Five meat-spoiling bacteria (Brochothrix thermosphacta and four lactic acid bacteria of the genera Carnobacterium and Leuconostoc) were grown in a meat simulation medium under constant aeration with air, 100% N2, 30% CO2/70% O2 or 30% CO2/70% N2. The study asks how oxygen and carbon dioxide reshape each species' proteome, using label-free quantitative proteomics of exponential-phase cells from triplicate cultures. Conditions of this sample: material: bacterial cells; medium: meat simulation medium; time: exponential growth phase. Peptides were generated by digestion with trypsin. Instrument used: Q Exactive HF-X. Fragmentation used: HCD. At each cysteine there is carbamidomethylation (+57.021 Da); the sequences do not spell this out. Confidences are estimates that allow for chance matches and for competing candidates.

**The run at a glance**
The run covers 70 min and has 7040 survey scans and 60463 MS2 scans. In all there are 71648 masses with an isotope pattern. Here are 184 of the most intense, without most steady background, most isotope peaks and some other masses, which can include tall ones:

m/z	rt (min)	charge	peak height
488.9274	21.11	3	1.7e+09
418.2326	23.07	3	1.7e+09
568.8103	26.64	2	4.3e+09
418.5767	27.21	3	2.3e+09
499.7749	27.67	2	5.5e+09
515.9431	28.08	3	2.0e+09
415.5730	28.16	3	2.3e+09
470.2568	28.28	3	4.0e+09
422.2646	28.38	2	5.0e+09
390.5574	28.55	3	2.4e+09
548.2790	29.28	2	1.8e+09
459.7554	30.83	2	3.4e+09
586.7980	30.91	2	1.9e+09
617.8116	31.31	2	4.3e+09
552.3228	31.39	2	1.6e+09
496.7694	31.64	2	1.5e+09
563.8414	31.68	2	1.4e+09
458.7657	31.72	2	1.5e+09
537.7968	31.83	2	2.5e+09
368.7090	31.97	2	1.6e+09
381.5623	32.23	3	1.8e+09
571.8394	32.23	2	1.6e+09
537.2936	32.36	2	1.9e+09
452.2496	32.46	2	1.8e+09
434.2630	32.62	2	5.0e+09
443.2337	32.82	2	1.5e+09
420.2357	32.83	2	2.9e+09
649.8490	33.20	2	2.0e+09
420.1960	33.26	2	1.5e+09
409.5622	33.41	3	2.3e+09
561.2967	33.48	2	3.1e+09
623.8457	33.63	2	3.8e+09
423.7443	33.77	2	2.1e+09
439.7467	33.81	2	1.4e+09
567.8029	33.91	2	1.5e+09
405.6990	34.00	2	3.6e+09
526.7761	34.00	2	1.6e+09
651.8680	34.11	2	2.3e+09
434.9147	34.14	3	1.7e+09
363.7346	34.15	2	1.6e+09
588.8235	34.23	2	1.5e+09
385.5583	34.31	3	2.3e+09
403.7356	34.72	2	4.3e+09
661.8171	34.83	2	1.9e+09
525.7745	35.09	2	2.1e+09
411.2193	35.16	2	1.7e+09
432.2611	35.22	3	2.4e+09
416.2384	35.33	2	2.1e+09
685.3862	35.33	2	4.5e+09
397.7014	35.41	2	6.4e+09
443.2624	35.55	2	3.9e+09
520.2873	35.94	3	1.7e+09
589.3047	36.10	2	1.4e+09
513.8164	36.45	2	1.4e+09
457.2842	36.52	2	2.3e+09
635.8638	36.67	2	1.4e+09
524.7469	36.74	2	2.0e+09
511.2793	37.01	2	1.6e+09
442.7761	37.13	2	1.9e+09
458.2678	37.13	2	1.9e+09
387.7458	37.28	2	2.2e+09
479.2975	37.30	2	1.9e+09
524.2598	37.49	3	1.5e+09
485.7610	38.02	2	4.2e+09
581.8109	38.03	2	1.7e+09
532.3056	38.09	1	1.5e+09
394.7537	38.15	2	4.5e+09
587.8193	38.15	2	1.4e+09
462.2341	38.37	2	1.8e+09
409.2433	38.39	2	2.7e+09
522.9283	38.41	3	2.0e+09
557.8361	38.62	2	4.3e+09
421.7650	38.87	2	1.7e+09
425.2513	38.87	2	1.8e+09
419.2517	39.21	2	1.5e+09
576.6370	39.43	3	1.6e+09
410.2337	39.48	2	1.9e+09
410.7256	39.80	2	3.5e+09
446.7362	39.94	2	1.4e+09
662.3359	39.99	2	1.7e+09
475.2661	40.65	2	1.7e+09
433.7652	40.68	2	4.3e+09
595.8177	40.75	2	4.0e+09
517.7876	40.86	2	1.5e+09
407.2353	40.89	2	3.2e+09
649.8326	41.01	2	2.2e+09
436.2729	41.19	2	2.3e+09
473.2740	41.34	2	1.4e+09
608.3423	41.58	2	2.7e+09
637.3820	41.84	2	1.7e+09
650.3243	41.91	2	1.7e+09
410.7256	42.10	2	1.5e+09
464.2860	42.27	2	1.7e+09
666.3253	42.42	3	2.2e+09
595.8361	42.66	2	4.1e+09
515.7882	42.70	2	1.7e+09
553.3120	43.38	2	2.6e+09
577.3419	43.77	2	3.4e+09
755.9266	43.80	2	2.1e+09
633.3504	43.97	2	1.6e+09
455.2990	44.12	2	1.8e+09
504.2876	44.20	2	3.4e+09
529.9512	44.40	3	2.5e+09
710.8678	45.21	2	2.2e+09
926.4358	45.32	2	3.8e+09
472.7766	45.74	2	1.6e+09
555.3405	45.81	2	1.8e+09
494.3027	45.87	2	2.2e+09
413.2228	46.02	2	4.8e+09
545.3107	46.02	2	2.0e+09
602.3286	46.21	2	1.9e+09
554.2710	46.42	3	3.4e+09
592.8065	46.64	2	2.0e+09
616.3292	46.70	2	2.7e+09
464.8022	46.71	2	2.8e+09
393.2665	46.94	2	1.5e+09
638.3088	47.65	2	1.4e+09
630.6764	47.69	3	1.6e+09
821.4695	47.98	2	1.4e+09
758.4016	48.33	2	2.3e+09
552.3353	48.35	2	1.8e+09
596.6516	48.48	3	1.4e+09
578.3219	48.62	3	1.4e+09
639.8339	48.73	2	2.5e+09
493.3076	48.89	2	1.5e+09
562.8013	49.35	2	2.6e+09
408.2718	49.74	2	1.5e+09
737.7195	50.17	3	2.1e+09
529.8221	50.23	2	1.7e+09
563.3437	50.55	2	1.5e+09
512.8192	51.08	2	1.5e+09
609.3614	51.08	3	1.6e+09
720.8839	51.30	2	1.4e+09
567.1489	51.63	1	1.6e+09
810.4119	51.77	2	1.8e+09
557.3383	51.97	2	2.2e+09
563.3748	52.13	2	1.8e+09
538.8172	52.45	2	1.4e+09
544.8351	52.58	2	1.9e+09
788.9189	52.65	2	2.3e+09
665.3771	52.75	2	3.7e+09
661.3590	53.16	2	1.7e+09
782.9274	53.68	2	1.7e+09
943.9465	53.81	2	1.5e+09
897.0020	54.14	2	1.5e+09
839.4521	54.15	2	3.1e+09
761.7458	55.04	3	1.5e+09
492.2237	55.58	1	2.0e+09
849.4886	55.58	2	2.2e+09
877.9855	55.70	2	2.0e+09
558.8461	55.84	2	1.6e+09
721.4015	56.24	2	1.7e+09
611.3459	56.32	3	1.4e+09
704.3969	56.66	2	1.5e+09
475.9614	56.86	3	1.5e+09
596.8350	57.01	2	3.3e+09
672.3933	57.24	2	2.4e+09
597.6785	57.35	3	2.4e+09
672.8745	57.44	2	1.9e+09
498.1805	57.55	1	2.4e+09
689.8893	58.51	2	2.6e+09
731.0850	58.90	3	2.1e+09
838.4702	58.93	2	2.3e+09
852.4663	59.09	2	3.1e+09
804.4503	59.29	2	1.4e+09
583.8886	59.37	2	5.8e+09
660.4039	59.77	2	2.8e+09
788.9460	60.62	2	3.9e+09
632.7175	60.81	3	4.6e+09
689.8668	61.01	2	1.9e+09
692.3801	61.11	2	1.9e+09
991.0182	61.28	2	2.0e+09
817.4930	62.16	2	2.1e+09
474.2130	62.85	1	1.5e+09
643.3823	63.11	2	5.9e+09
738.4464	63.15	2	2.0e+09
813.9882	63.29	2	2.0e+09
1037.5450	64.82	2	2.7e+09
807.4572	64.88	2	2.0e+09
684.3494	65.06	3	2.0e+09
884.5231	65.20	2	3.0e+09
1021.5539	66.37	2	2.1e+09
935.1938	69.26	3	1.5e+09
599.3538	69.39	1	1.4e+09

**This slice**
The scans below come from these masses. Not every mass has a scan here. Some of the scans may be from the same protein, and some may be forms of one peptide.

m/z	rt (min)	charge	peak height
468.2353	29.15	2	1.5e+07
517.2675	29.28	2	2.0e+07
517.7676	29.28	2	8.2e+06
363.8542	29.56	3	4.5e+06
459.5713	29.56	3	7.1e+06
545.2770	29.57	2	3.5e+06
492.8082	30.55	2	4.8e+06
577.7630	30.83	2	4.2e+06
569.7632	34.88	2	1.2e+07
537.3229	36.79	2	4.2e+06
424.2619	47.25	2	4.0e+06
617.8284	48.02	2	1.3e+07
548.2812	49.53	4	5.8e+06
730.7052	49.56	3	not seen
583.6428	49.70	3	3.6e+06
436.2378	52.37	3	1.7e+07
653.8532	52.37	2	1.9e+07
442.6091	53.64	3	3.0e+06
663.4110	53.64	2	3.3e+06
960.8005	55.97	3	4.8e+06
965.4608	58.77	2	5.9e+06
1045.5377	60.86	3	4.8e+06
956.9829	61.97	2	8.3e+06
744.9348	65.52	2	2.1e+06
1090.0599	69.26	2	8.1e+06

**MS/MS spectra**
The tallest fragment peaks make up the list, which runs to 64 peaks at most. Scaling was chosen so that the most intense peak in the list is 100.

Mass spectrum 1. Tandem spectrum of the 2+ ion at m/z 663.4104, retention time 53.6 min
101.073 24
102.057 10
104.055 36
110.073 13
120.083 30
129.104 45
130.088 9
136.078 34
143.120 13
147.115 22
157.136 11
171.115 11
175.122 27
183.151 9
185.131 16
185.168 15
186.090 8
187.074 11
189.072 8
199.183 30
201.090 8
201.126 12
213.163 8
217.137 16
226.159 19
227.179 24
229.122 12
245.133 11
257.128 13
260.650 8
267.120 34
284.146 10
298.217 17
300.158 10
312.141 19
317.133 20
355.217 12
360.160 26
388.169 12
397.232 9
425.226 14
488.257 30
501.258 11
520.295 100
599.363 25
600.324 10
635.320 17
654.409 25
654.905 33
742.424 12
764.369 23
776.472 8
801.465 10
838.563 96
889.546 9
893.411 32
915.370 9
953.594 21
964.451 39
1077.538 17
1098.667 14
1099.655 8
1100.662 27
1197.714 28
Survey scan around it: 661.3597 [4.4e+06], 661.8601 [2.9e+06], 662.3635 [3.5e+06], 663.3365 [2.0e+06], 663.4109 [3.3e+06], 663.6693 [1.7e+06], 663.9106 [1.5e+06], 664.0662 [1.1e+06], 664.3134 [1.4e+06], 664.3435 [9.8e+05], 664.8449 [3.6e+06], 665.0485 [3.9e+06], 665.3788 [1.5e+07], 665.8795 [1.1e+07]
First choice: KPFDPQVLLLR, probability 99%
Protein: DNA-binding response regulator (BTBSAS_50119, A0A1D2KM62)
Labelled peaks:
838.563 → y(7)
654.905 → p-H2O++ isotope
120.083 → F immonium
488.257 → b(4)
1197.714 → y(10)
175.122 → y(1)
1100.662 → y(9)
360.160 → int. PFD
654.409 → p-H2O++
599.363 → y(10)++
101.073 → Q immonium
953.594 → y(8)
226.159 → b(2)
355.217 → b(3)-H2O

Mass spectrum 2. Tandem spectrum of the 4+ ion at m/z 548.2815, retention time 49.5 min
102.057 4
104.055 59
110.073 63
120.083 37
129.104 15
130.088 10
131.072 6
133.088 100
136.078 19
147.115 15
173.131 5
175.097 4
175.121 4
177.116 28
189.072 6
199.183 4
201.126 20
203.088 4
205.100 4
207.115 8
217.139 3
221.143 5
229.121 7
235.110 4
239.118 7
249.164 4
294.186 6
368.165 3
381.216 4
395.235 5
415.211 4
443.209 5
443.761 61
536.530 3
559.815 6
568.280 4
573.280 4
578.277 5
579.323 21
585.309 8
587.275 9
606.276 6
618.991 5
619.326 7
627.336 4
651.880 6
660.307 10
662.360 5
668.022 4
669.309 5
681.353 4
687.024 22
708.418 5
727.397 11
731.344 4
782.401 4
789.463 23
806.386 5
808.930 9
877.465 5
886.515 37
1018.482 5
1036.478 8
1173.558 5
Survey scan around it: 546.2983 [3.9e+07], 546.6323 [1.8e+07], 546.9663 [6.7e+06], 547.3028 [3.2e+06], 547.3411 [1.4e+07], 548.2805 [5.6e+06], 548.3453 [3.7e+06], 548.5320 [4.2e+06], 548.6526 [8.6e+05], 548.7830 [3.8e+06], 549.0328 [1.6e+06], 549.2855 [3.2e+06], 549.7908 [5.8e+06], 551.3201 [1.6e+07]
First choice: MGFTHYSITEHPPLPTSFK, probability 99%
Protein: Histidinol-phosphatase (CNY62_10900, A0A1D2L3L4)
Labelled peaks:
110.073 → H immonium
443.761 → y(8)++
104.055 → M immonium
886.515 → y(8)
120.083 → F immonium
789.463 → y(7)
687.024 → y(18)+++
579.323 → y(5)
201.126 → int. SI
136.078 → Y immonium
129.104 → y(1)-H2O
147.115 → y(1)
727.397 → y(13)++
130.088 → y(1)-NH3
808.930 → y(14)++
207.115 → int. SF-CO
585.309 → y(15)+++
619.326 → y(16)+++ isotope
239.118 → int. TH
294.186 → y(2)
189.072 → b(2)
877.465 → y(15)++
618.991 → y(16)+++
443.209 → int. GFTH
173.131 → int. SI-CO
395.235 → y(7)++
205.100 → int. GF
235.110 → int. SF
102.057 → E immonium
627.336 → y(11)++
668.022 → y(17)+++
381.216 → y(3)

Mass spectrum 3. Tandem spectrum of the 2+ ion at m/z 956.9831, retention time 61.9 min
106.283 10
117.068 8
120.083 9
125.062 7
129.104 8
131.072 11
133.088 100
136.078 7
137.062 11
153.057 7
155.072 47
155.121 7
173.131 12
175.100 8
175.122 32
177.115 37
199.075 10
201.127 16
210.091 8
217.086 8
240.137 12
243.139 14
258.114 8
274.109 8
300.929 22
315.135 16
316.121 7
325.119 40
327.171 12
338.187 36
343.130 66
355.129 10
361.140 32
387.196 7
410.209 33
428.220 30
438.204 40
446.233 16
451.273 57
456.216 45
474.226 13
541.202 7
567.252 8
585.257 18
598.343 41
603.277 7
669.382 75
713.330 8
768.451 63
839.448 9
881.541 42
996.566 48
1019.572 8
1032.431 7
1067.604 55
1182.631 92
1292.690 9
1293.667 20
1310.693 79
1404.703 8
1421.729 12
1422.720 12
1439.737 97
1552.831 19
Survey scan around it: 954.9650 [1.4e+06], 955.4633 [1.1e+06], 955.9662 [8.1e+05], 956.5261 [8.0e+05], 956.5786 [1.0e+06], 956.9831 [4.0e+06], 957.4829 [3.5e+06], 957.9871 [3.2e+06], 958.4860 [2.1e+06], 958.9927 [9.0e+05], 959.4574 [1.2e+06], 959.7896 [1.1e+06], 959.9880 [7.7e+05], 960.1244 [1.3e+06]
First choice: ESGSIEQDADIVAFLYR, probability 99%
Protein: Replicative DNA helicase (dnaC, A0A1D2LGJ3)
Labelled peaks:
1439.737 → y(12)
1182.631 → y(10)
1310.693 → y(11)
669.382 → y(5)
343.130 → b(4)-H2O
768.451 → y(6)
451.273 → y(3)
1067.604 → y(9)
996.566 → y(8)
456.216 → b(5)-H2O
881.541 → y(7)
598.343 → y(4)
338.187 → y(2)
361.140 → b(4)
175.122 → y(1)
1293.667 → y(11)-NH3
1552.831 → y(13)
585.257 → b(6)-H2O
446.233 → a(5)
315.135 → int. QDA
201.127 → int. SI
243.139 → int. IE
474.226 → b(5)
1422.720 → y(12)-NH3
1421.729 → y(12)-H2O
173.131 → int. SI-CO
199.075 → b(2)-H2O
120.083 → F immonium
1292.690 → y(11)-H2O
258.114 → int. EQ
274.109 → b(3)
217.086 → b(2)
1032.431 → b(10)
136.078 → Y immonium
387.196 → int. GSIE

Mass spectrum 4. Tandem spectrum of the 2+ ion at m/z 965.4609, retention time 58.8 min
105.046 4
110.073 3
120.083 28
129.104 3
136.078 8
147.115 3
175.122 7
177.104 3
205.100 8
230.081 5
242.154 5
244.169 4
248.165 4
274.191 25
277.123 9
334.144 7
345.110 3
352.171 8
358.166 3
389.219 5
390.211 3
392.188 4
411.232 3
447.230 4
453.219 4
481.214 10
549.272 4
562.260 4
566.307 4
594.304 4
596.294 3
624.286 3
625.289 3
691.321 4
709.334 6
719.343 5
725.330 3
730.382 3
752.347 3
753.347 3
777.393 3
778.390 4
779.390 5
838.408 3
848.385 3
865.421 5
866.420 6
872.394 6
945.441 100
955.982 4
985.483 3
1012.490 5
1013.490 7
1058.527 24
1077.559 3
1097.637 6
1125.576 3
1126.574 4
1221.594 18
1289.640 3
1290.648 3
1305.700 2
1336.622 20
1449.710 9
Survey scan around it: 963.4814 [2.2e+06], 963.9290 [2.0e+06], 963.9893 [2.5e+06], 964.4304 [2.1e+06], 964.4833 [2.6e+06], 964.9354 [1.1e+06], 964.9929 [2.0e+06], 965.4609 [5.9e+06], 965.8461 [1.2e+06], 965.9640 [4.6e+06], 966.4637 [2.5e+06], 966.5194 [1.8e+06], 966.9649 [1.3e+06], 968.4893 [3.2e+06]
First choice: FGFELDYLPENTDDVR, probability 99%
Protein: Histidinol-phosphatase (CNY62_10900, A0A1D2L3L4)
Labelled peaks:
945.441 → y(8)
120.083 → F immonium
274.191 → y(2)
1058.527 → y(9)
1336.622 → y(11)
1221.594 → y(10)
481.214 → b(4)
1449.710 → y(12)
277.123 → int. FE
205.100 → b(2)
352.171 → b(3)
136.078 → Y immonium
175.122 → y(1)
334.144 → int. GFE
709.334 → b(6)
872.394 → b(7)
719.343 → y(6)
389.219 → y(3)
392.188 → int. LDY
453.219 → a(4)
691.321 → b(6)-H2O
594.304 → b(5)
447.230 → int. GFEL
566.307 → a(5)
390.211 → int. FEL
985.483 → b(8)
177.104 → a(2)
358.166 → int. ELD
848.385 → y(7)

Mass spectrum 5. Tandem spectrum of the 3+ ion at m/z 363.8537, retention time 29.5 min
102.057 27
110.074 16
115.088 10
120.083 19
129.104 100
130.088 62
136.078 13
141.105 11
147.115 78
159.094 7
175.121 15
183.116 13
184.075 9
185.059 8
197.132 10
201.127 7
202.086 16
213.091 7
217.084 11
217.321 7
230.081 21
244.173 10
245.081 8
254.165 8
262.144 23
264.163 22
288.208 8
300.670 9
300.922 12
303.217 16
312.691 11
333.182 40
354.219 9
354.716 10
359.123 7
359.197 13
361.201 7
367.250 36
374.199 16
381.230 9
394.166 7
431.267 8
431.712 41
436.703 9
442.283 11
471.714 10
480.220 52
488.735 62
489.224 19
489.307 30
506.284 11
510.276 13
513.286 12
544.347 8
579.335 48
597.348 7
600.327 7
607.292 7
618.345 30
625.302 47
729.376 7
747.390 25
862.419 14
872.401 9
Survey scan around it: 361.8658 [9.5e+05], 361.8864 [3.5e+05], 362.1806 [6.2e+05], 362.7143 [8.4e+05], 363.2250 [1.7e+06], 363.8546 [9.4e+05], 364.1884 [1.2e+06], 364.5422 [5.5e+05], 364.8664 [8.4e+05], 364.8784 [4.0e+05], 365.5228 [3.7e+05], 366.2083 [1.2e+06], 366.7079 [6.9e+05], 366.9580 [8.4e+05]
First choice: LNDEEWRK, probability 99%
Protein: Replicative DNA helicase (dnaC, A0A1D2LGJ3)
Labelled peaks:
129.104 → y(1)-H2O
147.115 → y(1)
488.735 → y(7)++
130.088 → y(1)-NH3
480.220 → y(7)-NH3++
431.712 → y(6)++
618.345 → y(4)
102.057 → E immonium
747.390 → y(5)
374.199 → y(5)++
303.217 → y(2)
862.419 → y(6)
300.670 → y(4)-H2O++
729.376 → y(5)-H2O
159.094 → W immonium
359.123 → int. NDE

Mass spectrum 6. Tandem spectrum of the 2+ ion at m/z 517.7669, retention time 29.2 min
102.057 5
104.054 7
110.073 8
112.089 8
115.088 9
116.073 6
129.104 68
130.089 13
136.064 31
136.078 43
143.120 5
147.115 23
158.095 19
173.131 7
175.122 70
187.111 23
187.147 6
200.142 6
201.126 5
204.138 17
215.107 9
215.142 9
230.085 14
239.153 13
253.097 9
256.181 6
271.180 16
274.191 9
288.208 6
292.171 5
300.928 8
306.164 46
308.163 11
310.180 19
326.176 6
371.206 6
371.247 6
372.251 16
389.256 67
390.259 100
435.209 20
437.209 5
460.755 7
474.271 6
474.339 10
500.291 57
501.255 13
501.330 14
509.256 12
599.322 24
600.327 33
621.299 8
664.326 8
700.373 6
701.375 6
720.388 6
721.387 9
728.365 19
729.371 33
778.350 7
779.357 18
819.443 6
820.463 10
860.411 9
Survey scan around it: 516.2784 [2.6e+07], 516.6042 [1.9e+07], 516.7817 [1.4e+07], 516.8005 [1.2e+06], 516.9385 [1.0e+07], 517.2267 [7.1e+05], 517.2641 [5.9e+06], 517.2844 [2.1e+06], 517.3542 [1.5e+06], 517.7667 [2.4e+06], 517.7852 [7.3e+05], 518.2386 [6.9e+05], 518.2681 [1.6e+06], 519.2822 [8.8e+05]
First choice: VRDIDEMR via the M+1 peak, probability 98%
Protein: bis(5'-nucleosyl)-tetraphosphatase (symmetrical) (yqeK, A0A1D2LGG1)
Labelled peaks:
175.122 → y(1)
306.164 → y(2)
729.371 → b(6) isotope
600.327 → b(5) isotope
599.322 → b(5)
435.209 → y(3)
728.365 → b(6)
158.095 → y(1)-NH3
779.357 → y(6) isotope
239.153 → b(2)-NH3
112.089 → R-NH3 immonium
778.350 → y(6)
104.054 → M immonium
701.375 → a(6) isotope
371.206 → b(3)
256.181 → b(2)
700.373 → a(6)
102.057 → E immonium

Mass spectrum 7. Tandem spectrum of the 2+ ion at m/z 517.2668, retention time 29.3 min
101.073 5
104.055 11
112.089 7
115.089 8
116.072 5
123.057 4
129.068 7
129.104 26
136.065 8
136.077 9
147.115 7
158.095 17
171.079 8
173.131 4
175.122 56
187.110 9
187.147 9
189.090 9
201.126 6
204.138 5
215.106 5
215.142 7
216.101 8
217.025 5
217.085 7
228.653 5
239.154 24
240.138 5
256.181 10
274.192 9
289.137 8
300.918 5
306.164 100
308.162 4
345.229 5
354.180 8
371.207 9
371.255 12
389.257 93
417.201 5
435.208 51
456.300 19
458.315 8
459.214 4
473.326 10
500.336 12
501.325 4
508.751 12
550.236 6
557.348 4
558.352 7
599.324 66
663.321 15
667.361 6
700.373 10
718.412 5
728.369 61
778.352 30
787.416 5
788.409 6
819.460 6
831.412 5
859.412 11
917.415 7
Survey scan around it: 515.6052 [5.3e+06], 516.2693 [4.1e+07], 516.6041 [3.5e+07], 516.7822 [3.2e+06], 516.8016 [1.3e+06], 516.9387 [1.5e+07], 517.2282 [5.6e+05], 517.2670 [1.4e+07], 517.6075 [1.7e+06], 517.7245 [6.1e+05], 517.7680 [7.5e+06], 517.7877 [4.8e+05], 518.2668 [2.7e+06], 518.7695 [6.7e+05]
First choice: VRDIDEMR, probability 99%
Protein: bis(5'-nucleosyl)-tetraphosphatase (symmetrical) (yqeK, A0A1D2LGG1)
Labelled peaks:
306.164 → y(2)
599.324 → b(5)
728.369 → b(6)
175.122 → y(1)
435.208 → y(3)
778.352 → y(6)
239.154 → b(2)-NH3
158.095 → y(1)-NH3
663.321 → y(5)
508.751 → p-NH3++
859.412 → b(7)
104.055 → M immonium
256.181 → b(2)
700.373 → a(6)
371.207 → b(3)
354.180 → b(3)-NH3
289.137 → y(2)-NH3
112.089 → R-NH3 immonium
550.236 → y(4)
831.412 → a(7)
417.201 → y(3)-H2O
459.214 → y(7)-NH3++

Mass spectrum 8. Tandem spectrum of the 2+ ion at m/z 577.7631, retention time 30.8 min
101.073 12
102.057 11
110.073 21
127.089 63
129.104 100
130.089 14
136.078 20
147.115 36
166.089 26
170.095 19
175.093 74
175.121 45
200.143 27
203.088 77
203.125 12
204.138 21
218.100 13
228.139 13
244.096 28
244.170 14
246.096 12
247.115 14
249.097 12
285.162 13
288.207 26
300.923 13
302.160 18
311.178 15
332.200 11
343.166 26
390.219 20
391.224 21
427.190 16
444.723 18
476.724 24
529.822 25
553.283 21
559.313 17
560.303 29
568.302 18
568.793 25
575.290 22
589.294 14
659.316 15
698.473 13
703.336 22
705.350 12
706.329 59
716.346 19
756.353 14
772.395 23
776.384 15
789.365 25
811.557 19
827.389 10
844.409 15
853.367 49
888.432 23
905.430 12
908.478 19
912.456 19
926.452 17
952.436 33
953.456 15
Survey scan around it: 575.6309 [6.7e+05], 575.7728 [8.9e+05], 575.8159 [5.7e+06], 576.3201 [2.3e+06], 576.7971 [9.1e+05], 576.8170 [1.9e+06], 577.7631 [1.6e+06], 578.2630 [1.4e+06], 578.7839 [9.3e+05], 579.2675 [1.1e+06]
First choice: AMVM(ox)MNEQGK, probability 98%
Protein: Replicative DNA helicase (dnaC, A0A1D2LGJ3)
Labelled peaks:
129.104 → y(1)-H2O
203.088 → b(2)
175.093 → a(2)
706.329 → y(6)
853.367 → y(7)
147.115 → y(1)
952.436 → y(8)
789.365 → y(7)-CH4SO
476.724 → y(8)++
888.432 → y(8)-CH4SO
575.290 → y(5)
204.138 → y(2)
302.160 → b(3)
444.723 → y(8)-CH4SO++
427.190 → y(7)++
130.089 → y(1)-NH3
101.073 → Q immonium
332.200 → y(3)
102.057 → E immonium

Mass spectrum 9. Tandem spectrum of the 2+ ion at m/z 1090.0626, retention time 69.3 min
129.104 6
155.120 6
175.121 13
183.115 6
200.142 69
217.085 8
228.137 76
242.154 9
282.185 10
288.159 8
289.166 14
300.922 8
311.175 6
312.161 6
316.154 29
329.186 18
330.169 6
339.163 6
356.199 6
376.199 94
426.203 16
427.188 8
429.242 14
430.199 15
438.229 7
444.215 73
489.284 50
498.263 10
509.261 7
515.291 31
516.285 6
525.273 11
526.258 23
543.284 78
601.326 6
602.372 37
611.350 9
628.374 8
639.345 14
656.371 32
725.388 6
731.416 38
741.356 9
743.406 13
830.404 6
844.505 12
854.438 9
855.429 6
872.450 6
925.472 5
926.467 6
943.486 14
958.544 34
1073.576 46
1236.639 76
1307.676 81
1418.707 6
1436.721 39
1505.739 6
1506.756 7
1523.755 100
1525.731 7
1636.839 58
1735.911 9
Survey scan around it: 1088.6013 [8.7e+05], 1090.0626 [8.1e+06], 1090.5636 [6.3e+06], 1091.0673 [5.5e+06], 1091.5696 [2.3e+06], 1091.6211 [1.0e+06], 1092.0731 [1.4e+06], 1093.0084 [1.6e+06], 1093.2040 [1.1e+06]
First choice: NITDVLSEAYDNIELLSNR, probability 99%
Protein: Replicative DNA helicase (dnaC, A0A1D2LGJ3)
Labelled peaks:
1523.755 → y(13)
376.199 → y(3)
1307.676 → y(11)
543.284 → b(5)
228.137 → b(2)
1236.639 → y(10)
444.215 → b(4)
200.142 → a(2)
1636.839 → y(14)
489.284 → y(4)
1073.576 → y(9)
1436.721 → y(12)
731.416 → y(6)
602.372 → y(5)
958.544 → y(8)
656.371 → b(6)
515.291 → a(5)
316.154 → int. TDV
526.258 → b(5)-NH3
329.186 → b(3)
426.203 → b(4)-H2O
289.166 → y(2)
943.486 → b(9)
639.345 → b(6)-NH3
429.242 → int. ITDV
175.121 → y(1)
743.406 → b(7)
844.505 → y(7)
525.273 → b(5)-H2O
1735.911 → y(15)
854.438 → b(8)-H2O
217.085 → int. TD
427.188 → b(4)-NH3
628.374 → a(6)
312.161 → b(3)-NH3
872.450 → b(8)
330.169 → int. ITD
311.175 → b(3)-H2O
725.388 → b(7)-H2O
1418.707 → y(12)-H2O
926.467 → b(9)-NH3
1505.739 → y(13)-H2O
855.429 → b(8)-NH3
925.472 → b(9)-H2O

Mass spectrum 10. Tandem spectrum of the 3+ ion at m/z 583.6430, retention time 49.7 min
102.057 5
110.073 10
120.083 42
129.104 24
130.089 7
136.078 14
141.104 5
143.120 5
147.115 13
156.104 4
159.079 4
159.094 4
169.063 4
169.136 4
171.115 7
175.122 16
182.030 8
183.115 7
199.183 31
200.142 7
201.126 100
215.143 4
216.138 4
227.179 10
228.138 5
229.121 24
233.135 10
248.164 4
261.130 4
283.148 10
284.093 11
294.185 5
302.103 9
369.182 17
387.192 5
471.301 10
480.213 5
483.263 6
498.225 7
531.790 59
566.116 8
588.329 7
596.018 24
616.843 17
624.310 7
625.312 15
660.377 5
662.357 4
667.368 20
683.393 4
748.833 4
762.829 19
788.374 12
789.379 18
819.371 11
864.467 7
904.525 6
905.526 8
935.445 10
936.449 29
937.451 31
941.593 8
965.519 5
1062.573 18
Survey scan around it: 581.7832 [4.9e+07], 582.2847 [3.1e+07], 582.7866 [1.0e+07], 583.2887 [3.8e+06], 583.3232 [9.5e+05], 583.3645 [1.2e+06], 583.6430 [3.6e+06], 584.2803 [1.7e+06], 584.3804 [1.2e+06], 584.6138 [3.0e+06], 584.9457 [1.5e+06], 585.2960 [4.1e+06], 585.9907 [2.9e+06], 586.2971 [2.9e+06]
First choice: EGDITGLPTGFKELDR via the M+1 peak, probability 99%
Protein: Replicative DNA helicase (dnaC, A0A1D2LGJ3)
Labelled peaks:
531.790 → y(9)++
120.083 → F immonium
667.368 → y(12)++
1062.573 → y(9)
616.843 → y(11)++
175.122 → y(1)
284.093 → b(3)-H2O
302.103 → b(3)
588.329 → y(10)++
864.467 → y(7)
498.225 → b(5)-H2O
483.263 → y(8)++
387.192 → int. GDIT
965.519 → y(8)
102.057 → a(1)
660.377 → y(5)
159.079 → a(2)
169.063 → b(2)-H2O

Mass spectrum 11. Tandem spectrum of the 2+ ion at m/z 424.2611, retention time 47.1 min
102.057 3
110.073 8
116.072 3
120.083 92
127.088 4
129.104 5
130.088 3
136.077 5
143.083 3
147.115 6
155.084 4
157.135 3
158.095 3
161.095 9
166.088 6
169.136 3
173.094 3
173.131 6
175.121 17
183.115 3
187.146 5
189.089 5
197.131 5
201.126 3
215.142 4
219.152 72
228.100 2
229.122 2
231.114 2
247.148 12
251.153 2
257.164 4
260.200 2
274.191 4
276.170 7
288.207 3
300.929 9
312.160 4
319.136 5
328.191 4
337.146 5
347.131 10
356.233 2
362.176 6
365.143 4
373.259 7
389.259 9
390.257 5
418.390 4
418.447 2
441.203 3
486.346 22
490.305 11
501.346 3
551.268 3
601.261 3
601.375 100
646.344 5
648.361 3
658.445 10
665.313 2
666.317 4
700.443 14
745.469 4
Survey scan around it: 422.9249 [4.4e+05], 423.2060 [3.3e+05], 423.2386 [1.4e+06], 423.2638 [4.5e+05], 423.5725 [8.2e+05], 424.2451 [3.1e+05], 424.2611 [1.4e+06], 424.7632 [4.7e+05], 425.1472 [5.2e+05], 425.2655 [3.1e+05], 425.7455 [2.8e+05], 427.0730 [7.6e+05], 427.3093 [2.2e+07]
First choice: FVDLVVR, probability 99%
Protein: Replicative DNA helicase (dnaC, A0A1D2LGJ3)
Labelled peaks:
601.375 → y(5)
120.083 → F immonium
219.152 → a(2)
486.346 → y(4)
175.121 → y(1)
700.443 → y(6)
247.148 → b(2)
373.259 → y(3)
362.176 → b(3)
257.164 → y(2)-NH3
274.191 → y(2)
328.191 → int. VDL
201.126 → int. DL-CO
158.095 → y(1)-NH3
356.233 → y(3)-NH3
229.122 → int. DL

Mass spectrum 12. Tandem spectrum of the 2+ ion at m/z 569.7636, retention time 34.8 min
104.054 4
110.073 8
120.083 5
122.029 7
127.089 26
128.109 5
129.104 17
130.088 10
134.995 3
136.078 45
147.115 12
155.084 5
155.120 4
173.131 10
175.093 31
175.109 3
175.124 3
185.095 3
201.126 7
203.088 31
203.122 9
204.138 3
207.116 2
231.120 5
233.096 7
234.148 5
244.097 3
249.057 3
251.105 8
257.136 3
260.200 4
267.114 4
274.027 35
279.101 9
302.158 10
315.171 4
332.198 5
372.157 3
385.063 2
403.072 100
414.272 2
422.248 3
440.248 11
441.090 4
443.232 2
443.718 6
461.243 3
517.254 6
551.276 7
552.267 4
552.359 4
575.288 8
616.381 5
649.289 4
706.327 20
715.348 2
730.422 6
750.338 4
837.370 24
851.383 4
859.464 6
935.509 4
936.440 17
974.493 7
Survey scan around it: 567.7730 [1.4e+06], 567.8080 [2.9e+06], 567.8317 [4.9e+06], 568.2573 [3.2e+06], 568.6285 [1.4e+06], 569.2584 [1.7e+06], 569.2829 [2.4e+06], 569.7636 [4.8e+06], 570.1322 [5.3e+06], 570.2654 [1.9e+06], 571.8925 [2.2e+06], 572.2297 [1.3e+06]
Against scan 8, this peptide measures about 16.00 Da lighter. Recurring here: scan 8's b(2), b(3), y(1), y(2), y(3), y(5) and y(6). Moved by the same mass: scan 8's y(7) to 837.370, y(8) to 936.440.
First choice: AMVMMNEQGK, probability 99%
Protein: Replicative DNA helicase (dnaC, A0A1D2LGJ3)
Labelled peaks:
203.088 → b(2)
175.093 → a(2)
837.370 → y(7)
706.327 → y(6)
936.440 → y(8)
129.104 → y(1)-H2O
147.115 → y(1)
302.158 → b(3)
130.088 → y(1)-NH3
575.288 → y(5)
332.198 → y(3)
104.054 → M immonium
315.171 → y(3)-NH3
204.138 → y(2)
461.243 → y(4)
372.157 → int. NEQ
443.232 → y(4)-H2O

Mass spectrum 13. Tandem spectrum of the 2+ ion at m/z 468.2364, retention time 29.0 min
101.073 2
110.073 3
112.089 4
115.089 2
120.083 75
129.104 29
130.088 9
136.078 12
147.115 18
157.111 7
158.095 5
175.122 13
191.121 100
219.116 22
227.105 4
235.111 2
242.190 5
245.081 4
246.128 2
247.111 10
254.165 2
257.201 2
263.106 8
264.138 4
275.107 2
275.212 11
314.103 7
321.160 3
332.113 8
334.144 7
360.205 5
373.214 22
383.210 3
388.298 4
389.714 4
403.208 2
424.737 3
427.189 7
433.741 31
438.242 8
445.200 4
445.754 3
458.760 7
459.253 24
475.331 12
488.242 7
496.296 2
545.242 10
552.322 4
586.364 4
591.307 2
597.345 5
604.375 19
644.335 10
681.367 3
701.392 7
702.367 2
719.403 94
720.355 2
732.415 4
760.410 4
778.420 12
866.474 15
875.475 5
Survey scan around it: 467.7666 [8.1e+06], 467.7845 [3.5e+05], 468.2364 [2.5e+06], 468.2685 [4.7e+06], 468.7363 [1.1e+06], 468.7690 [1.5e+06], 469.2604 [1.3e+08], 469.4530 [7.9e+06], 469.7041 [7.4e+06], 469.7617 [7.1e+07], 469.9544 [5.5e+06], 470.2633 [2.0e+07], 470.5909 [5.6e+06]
First choice: QYGVDPEK, probability 90%
Protein: bis(5'-nucleosyl)-tetraphosphatase (symmetrical) (yqeK, A0A1D2LGG1)
Labelled peaks:
373.214 → y(3)
147.115 → y(1)
136.078 → Y immonium
545.242 → b(5)-H2O
644.335 → y(6)
130.088 → y(1)-NH3
488.242 → y(4)
264.138 → a(2)
321.160 → a(3)
275.107 → b(2)-NH3
101.073 → a(1)

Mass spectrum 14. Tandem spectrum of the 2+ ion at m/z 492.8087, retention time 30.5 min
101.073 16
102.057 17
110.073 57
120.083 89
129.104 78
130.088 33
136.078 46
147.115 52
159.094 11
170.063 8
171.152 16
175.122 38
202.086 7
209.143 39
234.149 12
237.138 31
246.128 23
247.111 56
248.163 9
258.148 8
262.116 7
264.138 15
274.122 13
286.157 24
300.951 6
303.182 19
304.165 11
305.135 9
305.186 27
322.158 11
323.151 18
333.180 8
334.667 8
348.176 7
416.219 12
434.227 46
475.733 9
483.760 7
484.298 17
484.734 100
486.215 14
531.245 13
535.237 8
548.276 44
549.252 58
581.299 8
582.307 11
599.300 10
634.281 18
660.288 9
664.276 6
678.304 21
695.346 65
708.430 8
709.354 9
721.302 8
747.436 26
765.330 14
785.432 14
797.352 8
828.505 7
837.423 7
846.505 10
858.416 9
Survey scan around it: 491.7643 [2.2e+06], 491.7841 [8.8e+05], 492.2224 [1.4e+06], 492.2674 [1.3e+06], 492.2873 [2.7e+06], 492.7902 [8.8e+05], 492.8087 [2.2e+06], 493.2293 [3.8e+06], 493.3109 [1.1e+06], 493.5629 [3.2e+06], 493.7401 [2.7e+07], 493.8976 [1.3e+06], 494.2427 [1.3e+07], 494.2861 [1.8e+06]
First choice: RILEVAQR, probability 90%
Protein: Replicative DNA helicase (dnaC, A0A1D2LGJ3)
Labelled peaks:
175.122 → y(1)
303.182 → y(2)
828.505 → y(7)

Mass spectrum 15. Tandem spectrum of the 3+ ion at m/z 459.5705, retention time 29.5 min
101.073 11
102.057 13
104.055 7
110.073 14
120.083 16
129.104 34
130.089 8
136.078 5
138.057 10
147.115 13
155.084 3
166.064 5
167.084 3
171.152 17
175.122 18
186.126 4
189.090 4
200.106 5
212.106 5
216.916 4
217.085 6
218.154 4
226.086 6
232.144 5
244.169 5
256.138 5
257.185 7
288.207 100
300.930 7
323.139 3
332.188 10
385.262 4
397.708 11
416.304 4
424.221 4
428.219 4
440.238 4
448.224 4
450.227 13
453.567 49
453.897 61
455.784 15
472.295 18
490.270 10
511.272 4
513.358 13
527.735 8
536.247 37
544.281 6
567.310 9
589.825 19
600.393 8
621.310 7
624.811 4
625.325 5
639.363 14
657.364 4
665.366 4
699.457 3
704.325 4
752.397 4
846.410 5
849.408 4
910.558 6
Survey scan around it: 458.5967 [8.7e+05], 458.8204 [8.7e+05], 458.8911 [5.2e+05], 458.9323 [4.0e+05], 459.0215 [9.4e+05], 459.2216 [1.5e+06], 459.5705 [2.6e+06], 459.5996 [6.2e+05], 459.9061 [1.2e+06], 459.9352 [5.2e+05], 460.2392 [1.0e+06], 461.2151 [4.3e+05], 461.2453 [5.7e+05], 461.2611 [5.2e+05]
First choice: QDKRPMMSDIR, probability 99%
Protein: Replicative DNA helicase (dnaC, A0A1D2LGJ3)
Labelled peaks:
288.207 → y(2)
453.897 → p-NH3+++
453.567 → p-H2O+++
536.247 → b(9)-H2O++
175.122 → y(1)
101.073 → a(1)
490.270 → y(4)
567.310 → y(9)++
104.055 → M immonium
621.310 → y(5)
226.086 → b(2)-H2O
256.138 → b(4)-NH3++
849.408 → y(7)
511.272 → b(4)-NH3

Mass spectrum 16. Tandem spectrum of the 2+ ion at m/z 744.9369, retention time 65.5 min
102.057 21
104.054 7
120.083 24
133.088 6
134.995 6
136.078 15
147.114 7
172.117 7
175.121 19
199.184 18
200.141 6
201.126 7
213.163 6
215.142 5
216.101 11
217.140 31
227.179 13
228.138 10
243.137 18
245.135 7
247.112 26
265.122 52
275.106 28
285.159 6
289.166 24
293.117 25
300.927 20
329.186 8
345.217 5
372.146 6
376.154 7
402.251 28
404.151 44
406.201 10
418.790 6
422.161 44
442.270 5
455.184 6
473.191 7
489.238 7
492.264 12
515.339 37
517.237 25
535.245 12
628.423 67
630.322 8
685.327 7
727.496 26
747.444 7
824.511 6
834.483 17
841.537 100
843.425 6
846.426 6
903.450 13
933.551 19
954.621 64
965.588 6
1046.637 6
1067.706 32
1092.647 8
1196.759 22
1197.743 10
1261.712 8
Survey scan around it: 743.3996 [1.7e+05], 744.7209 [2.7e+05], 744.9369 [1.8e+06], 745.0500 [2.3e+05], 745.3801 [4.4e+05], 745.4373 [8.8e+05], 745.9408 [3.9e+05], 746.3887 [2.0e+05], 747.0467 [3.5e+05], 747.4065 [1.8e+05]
First choice: EYELLNVLLLNR, probability 99%
Protein: DNA-binding response regulator (BTBSAS_50119, A0A1D2KM62)
Labelled peaks:
841.537 → y(7)
628.423 → y(5)
954.621 → y(8)
265.122 → a(2)
404.151 → b(3)-H2O
422.161 → b(3)
515.339 → y(4)
1067.706 → y(9)
275.106 → b(2)-H2O
402.251 → y(3)
727.496 → y(6)
293.117 → b(2)
517.237 → b(4)-H2O
289.166 → y(2)
1196.759 → y(10)
102.057 → a(1)
175.121 → y(1)
243.137 → int. EL
199.184 → int. LL-CO
136.078 → Y immonium
227.179 → int. LL
535.245 → b(4)
228.138 → int. LN
406.201 → int. YEL
630.322 → b(5)-H2O
213.163 → int. VL
824.511 → y(7)-NH3
200.141 → int. LN-CO
215.142 → int. EL-CO

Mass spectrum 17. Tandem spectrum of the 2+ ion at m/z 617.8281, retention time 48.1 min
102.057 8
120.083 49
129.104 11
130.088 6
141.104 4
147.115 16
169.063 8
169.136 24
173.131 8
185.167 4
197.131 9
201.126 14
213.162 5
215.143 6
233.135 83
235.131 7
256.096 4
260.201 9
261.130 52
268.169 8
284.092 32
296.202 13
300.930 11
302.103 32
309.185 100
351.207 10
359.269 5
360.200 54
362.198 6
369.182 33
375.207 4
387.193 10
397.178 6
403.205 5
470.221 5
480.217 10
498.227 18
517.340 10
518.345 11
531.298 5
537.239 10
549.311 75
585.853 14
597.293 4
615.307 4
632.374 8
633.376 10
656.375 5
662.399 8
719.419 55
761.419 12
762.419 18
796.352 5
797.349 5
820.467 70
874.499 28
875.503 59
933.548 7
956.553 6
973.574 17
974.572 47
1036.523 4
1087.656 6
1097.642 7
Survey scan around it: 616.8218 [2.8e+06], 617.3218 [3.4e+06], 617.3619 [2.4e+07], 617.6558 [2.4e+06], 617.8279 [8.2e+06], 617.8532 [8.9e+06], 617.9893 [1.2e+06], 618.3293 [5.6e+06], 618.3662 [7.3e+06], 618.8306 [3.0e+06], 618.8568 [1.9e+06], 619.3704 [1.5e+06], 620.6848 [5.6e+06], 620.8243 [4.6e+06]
First choice: EGDITGLPTGFK, probability 99%
Protein: Replicative DNA helicase (dnaC, A0A1D2LGJ3)
Labelled peaks:
549.311 → y(5)
820.467 → y(8)
719.419 → y(7)
120.083 → F immonium
302.103 → b(3)
284.092 → b(3)-H2O
498.227 → b(5)-H2O
147.115 → y(1)
129.104 → y(1)-H2O
351.207 → y(3)
387.193 → int. GDIT
169.063 → b(2)-H2O
268.169 → int. GLP
662.399 → y(6)
102.057 → a(1)
933.548 → y(9)
130.088 → y(1)-NH3
397.178 → b(4)-H2O
531.298 → y(5)-H2O
403.205 → int. PTGF
Likely co-fragmented peptide: M(ox)LVLEDGTVLK (2+), giving y(2) 260.201, b(2) 261.130, y(3) 359.269, b(3) 360.200, y(5) 517.340, y(6) 632.374, y(7) 761.419, y(8) 874.499, y(9) 973.574

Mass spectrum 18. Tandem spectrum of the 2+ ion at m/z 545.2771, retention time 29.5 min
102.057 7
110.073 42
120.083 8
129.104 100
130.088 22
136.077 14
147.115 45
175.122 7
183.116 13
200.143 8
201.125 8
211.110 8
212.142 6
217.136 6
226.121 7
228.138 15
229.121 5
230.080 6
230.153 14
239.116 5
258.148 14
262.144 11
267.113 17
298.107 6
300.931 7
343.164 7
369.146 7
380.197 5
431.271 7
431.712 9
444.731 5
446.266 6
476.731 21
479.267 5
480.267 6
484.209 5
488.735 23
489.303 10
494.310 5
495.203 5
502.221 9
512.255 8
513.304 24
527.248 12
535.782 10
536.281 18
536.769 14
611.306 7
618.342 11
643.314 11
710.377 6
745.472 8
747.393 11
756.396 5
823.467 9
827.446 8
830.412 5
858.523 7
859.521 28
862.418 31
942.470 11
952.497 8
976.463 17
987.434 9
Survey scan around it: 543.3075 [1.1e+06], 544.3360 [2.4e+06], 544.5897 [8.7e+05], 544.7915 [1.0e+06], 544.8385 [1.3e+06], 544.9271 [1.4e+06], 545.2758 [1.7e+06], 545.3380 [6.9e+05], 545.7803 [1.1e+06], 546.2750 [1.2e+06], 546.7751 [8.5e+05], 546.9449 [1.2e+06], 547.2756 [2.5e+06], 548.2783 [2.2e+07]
Same neutral mass as scan 5, in a different charge state and at about the same time. Recurring here: that scan's y(1), y(4), y(5), y(6), y(6)++ and y(7)++.
First choice: LNDEEWRK, probability 99%
Protein: Replicative DNA helicase (dnaC, A0A1D2LGJ3)
Labelled peaks:
129.104 → y(1)-H2O
147.115 → y(1)
862.418 → y(6)
488.735 → y(7)++
130.088 → y(1)-NH3
976.463 → y(7)
228.138 → b(2)
536.769 → p-NH3++
747.393 → y(5)
618.342 → y(4)
489.303 → y(3)
431.712 → y(6)++
211.110 → b(2)-NH3
200.143 → a(2)
102.057 → E immonium
343.164 → b(3)

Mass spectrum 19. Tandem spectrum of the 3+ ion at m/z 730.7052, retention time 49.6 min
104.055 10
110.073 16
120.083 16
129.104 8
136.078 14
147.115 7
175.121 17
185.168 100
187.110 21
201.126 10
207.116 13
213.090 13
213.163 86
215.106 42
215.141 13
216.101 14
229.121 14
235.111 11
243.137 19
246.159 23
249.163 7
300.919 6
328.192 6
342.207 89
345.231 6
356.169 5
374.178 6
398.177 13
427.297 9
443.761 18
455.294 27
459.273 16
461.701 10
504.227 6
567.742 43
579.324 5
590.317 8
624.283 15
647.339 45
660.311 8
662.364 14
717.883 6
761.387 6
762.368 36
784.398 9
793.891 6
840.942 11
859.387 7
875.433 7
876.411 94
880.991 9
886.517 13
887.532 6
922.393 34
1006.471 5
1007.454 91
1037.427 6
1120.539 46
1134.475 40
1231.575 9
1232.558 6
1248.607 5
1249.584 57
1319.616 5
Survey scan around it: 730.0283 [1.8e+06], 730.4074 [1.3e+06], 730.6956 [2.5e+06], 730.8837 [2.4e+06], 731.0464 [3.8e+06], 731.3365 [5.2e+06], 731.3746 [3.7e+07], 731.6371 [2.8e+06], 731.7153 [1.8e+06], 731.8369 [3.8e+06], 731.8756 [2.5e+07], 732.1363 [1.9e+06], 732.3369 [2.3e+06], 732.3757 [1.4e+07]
The same neutral mass as scan 2, in a different charge state and at about the same time. The peaks in common include scan 2's y(1), y(5), y(8) and y(8)++.
First choice: MGFTHYSITEHPPLPTSFK, probability 60%; else other, probability 40%
Protein: Histidinol-phosphatase (CNY62_10900, A0A1D2L3L4), if the peptide is right
Labelled peaks:
443.761 → y(8)++
110.073 → H immonium
120.083 → F immonium
136.078 → Y immonium
886.517 → y(8)
104.055 → M immonium
147.115 → y(1)
579.324 → y(5)

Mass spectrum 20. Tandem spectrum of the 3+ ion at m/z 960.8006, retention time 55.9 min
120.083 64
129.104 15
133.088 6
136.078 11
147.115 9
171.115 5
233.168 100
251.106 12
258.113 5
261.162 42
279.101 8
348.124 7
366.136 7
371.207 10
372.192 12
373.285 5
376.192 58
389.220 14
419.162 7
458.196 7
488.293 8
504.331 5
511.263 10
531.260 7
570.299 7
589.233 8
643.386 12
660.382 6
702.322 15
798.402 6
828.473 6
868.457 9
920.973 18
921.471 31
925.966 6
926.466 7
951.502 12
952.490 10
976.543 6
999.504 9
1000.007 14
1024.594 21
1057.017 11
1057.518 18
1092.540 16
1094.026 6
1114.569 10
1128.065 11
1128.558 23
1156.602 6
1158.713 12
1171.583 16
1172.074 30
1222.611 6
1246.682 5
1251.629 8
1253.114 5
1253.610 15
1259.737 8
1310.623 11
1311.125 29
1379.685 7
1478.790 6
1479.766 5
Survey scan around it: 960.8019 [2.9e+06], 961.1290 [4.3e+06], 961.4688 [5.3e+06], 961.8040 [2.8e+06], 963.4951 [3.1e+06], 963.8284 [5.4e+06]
First choice: FIDYSAADFDSGLVQHYGSFTAVQNK, probability 99%
Protein: Histidinol-phosphatase (CNY62_10900, A0A1D2L3L4)
Labelled peaks:
233.168 → a(2)
120.083 → F immonium
376.192 → b(3)
261.162 → b(2)
1172.074 → y(22)++ isotope
1311.125 → b(24)++ isotope
1128.558 → y(21)++ isotope
1057.518 → y(19)++ isotope
1092.540 → y(20)++
1171.583 → y(22)++
129.104 → y(1)-H2O
1253.610 → y(23)++ isotope
1000.007 → y(18)++ isotope
389.220 → y(3)
372.192 → y(3)-NH3
951.502 → y(9)
251.106 → int. YS
136.078 → Y immonium
1057.017 → y(19)++
1310.623 → b(24)++
1128.065 → y(21)++
1114.569 → y(10)
371.207 → y(3)-H2O
868.457 → y(16)++
147.115 → y(1)
999.504 → y(18)++
488.293 → y(4)
1251.629 → y(11)
279.101 → int. DY
348.124 → int. DYS-H2O
366.136 → int. DYS
926.466 → y(17)++ isotope
1379.685 → y(12)
660.382 → y(6)
925.966 → y(17)++
258.113 → int. AAD
171.115 → int. GL
1253.114 → y(23)++
Likely co-fragmented peptide: TPSGNIVETGDFKFDFTPVGQPANITK (3+), giving b(6) 570.299, y(6) 643.386, y(8) 828.473, y(10) 1024.594

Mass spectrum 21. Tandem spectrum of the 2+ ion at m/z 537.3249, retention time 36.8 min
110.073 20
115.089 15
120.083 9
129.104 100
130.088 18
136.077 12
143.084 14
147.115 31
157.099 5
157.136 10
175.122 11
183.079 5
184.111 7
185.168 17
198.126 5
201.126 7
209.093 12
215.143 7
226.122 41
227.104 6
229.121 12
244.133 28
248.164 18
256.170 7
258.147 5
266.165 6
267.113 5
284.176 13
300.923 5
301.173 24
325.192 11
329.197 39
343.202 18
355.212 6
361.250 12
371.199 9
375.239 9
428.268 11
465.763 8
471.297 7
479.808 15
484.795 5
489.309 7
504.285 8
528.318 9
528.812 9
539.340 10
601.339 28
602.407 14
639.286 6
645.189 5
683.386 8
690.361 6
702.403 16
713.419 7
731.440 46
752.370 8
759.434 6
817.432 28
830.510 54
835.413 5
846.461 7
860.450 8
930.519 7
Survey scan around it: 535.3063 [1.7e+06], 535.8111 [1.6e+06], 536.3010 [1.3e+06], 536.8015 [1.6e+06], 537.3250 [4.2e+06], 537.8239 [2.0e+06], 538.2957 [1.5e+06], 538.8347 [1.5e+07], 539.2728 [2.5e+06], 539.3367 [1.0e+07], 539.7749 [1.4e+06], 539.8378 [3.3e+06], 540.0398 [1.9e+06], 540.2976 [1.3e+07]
First choice: DKVELQLTK, probability 90%
Protein: DNA-binding response regulator (BTBSAS_50119, A0A1D2KM62)
Labelled peaks:
129.104 → y(1)-H2O
830.510 → y(7)
731.440 → y(6)
226.122 → b(2)-H2O
147.115 → y(1)
244.133 → b(2)
130.088 → y(1)-NH3
248.164 → y(2)
343.202 → b(3)
479.808 → y(8)++
361.250 → y(3)
325.192 → b(3)-H2O
528.318 → p-H2O++
528.812 → p-NH3++
371.199 → int. ELQ
489.309 → y(4)
471.297 → y(4)-H2O
227.104 → b(2)-NH3

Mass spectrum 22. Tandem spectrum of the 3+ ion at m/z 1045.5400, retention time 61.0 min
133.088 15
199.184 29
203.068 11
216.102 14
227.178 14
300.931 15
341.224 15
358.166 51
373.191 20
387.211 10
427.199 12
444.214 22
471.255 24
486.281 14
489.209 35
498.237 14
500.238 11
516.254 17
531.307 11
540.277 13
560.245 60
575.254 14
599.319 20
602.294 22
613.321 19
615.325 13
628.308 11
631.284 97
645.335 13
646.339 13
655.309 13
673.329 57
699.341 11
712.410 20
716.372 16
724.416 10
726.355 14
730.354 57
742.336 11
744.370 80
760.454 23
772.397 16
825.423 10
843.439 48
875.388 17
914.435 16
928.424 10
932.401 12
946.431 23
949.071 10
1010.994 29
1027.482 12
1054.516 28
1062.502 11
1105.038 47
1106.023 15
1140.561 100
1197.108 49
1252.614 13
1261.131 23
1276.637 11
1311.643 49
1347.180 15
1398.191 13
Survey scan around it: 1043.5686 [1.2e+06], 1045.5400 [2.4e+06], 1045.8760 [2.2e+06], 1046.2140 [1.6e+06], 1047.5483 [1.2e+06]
First choice: LINTATQIATSGFANEETVEALVDDAERR, probability 90%
Protein: Replicative DNA helicase (dnaC, A0A1D2LGJ3)
Labelled peaks:
1140.561 → y(21)++
1197.108 → y(22)++
1311.643 → y(24)++
1105.038 → y(20)++
1010.994 → y(18)++
199.184 → a(2)
1054.516 → y(19)++
1261.131 → y(23)++
341.224 → b(3)
1347.180 → y(25)++
227.178 → b(2)
1252.614 → y(23)-NH3++
646.339 → y(5)
531.307 → y(4)
724.416 → b(7)-H2O

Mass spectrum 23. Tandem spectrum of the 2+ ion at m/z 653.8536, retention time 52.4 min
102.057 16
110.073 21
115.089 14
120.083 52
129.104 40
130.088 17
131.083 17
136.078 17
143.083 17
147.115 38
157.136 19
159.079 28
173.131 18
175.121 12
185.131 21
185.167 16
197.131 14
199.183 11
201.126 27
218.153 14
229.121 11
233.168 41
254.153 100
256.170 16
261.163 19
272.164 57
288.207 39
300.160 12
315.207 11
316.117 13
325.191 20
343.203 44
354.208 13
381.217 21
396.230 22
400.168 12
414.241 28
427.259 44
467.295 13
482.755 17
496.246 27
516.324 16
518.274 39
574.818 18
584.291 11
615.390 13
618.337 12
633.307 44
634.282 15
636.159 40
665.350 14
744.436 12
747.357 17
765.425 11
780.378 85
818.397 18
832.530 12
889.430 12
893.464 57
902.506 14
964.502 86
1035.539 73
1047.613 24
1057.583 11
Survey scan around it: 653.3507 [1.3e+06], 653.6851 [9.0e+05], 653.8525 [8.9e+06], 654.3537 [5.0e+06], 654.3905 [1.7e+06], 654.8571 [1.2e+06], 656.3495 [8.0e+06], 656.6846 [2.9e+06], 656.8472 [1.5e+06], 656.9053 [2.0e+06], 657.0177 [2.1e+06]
First choice: ASLAAIFHDYAK, probability 99%
Protein: bis(5'-nucleosyl)-tetraphosphatase (symmetrical) (yqeK, A0A1D2LGG1)
Labelled peaks:
254.153 → b(3)-H2O
964.502 → y(8)
780.378 → y(6)
1035.539 → y(9)
893.464 → y(7)
272.164 → b(3)
120.083 → F immonium
343.203 → b(4)
633.307 → y(5)
233.168 → int. IF-CO
129.104 → y(1)-H2O
518.274 → y(9)++
147.115 → y(1)
159.079 → b(2)
414.241 → b(5)
201.126 → y(2)-NH3
496.246 → y(4)
396.230 → b(5)-H2O
110.073 → H immonium
381.217 → y(3)
185.131 → int. LA
325.191 → b(4)-H2O
157.136 → int. LA-CO
261.163 → int. IF
574.818 → y(10)++
136.078 → Y immonium
143.083 → int. AA
130.088 → y(1)-NH3
131.083 → a(2)
482.755 → y(8)++
256.170 → int. LAA
115.089 → int. AA-CO
218.153 → y(2)
618.337 → y(11)++
400.168 → int. FHD
315.207 → a(4)

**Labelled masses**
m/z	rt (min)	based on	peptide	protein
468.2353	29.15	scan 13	QYGVDPEK	yqeK
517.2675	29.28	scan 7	VRDIDEMR	yqeK
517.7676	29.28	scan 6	VRDIDEMR via the M+1 peak	yqeK
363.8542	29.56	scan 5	LNDEEWRK	dnaC
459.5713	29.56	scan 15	QDKRPMMSDIR	dnaC
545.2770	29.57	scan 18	LNDEEWRK	dnaC
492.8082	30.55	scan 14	RILEVAQR	dnaC
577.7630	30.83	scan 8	AMVM(ox)MNEQGK	dnaC
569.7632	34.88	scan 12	AMVMMNEQGK	dnaC
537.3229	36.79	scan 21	DKVELQLTK	DNA-binding response regulator (A0A1D2KM62)
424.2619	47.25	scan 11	FVDLVVR	dnaC
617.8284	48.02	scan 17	EGDITGLPTGFK	dnaC
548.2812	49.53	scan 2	MGFTHYSITEHPPLPTSFK	Histidinol-phosphatase (A0A1D2L3L4)
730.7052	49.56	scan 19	MGFTHYSITEHPPLPTSFK (uncertain)	Histidinol-phosphatase (A0A1D2L3L4), if the peptide is right
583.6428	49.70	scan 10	EGDITGLPTGFKELDR via the M+1 peak	dnaC
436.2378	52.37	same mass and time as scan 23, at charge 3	ASLAAIFHDYAK	yqeK
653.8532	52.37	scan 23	ASLAAIFHDYAK	yqeK
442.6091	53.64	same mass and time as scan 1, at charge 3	KPFDPQVLLLR	DNA-binding response regulator (A0A1D2KM62)
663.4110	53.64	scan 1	KPFDPQVLLLR	DNA-binding response regulator (A0A1D2KM62)
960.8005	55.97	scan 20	FIDYSAADFDSGLVQHYGSFTAVQNK	Histidinol-phosphatase (A0A1D2L3L4)
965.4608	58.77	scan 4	FGFELDYLPENTDDVR	Histidinol-phosphatase (A0A1D2L3L4)
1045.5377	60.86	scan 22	LINTATQIATSGFANEETVEALVDDAERR	dnaC
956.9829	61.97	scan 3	ESGSIEQDADIVAFLYR	dnaC
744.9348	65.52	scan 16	EYELLNVLLLNR	DNA-binding response regulator (A0A1D2KM62)
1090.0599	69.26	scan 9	NITDVLSEAYDNIELLSNR	dnaC

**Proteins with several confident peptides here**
- Scans 1, 16 and 21: 3 peptides of DNA-binding response regulator (BTBSAS_50119, A0A1D2KM62). These scans cover residues 100-110, 138-146 and 148-159 of its 212 residues.
- Scans 2, 4 and 20: 3 peptides of Histidinol-phosphatase (CNY62_10900, A0A1D2L3L4). These scans cover residues 30-48, 90-105 and 133-158 of its 277 residues. Scan 19 may belong here too.
- Scans 3, 5, 8, 9, 10, 11, 12, 14, 15, 17, 18 and 22: 10 peptides of Replicative DNA helicase (dnaC, A0A1D2LGJ3). These scans cover residues 52-61, 116-151, 159-193, 266-273, 370-397 and 439-445 of its 454 residues.
- Scans 6, 7, 13 and 23: 3 peptides of bis(5'-nucleosyl)-tetraphosphatase (symmetrical) (yqeK, A0A1D2LGG1). These scans cover residues 35-62 of its 196 residues.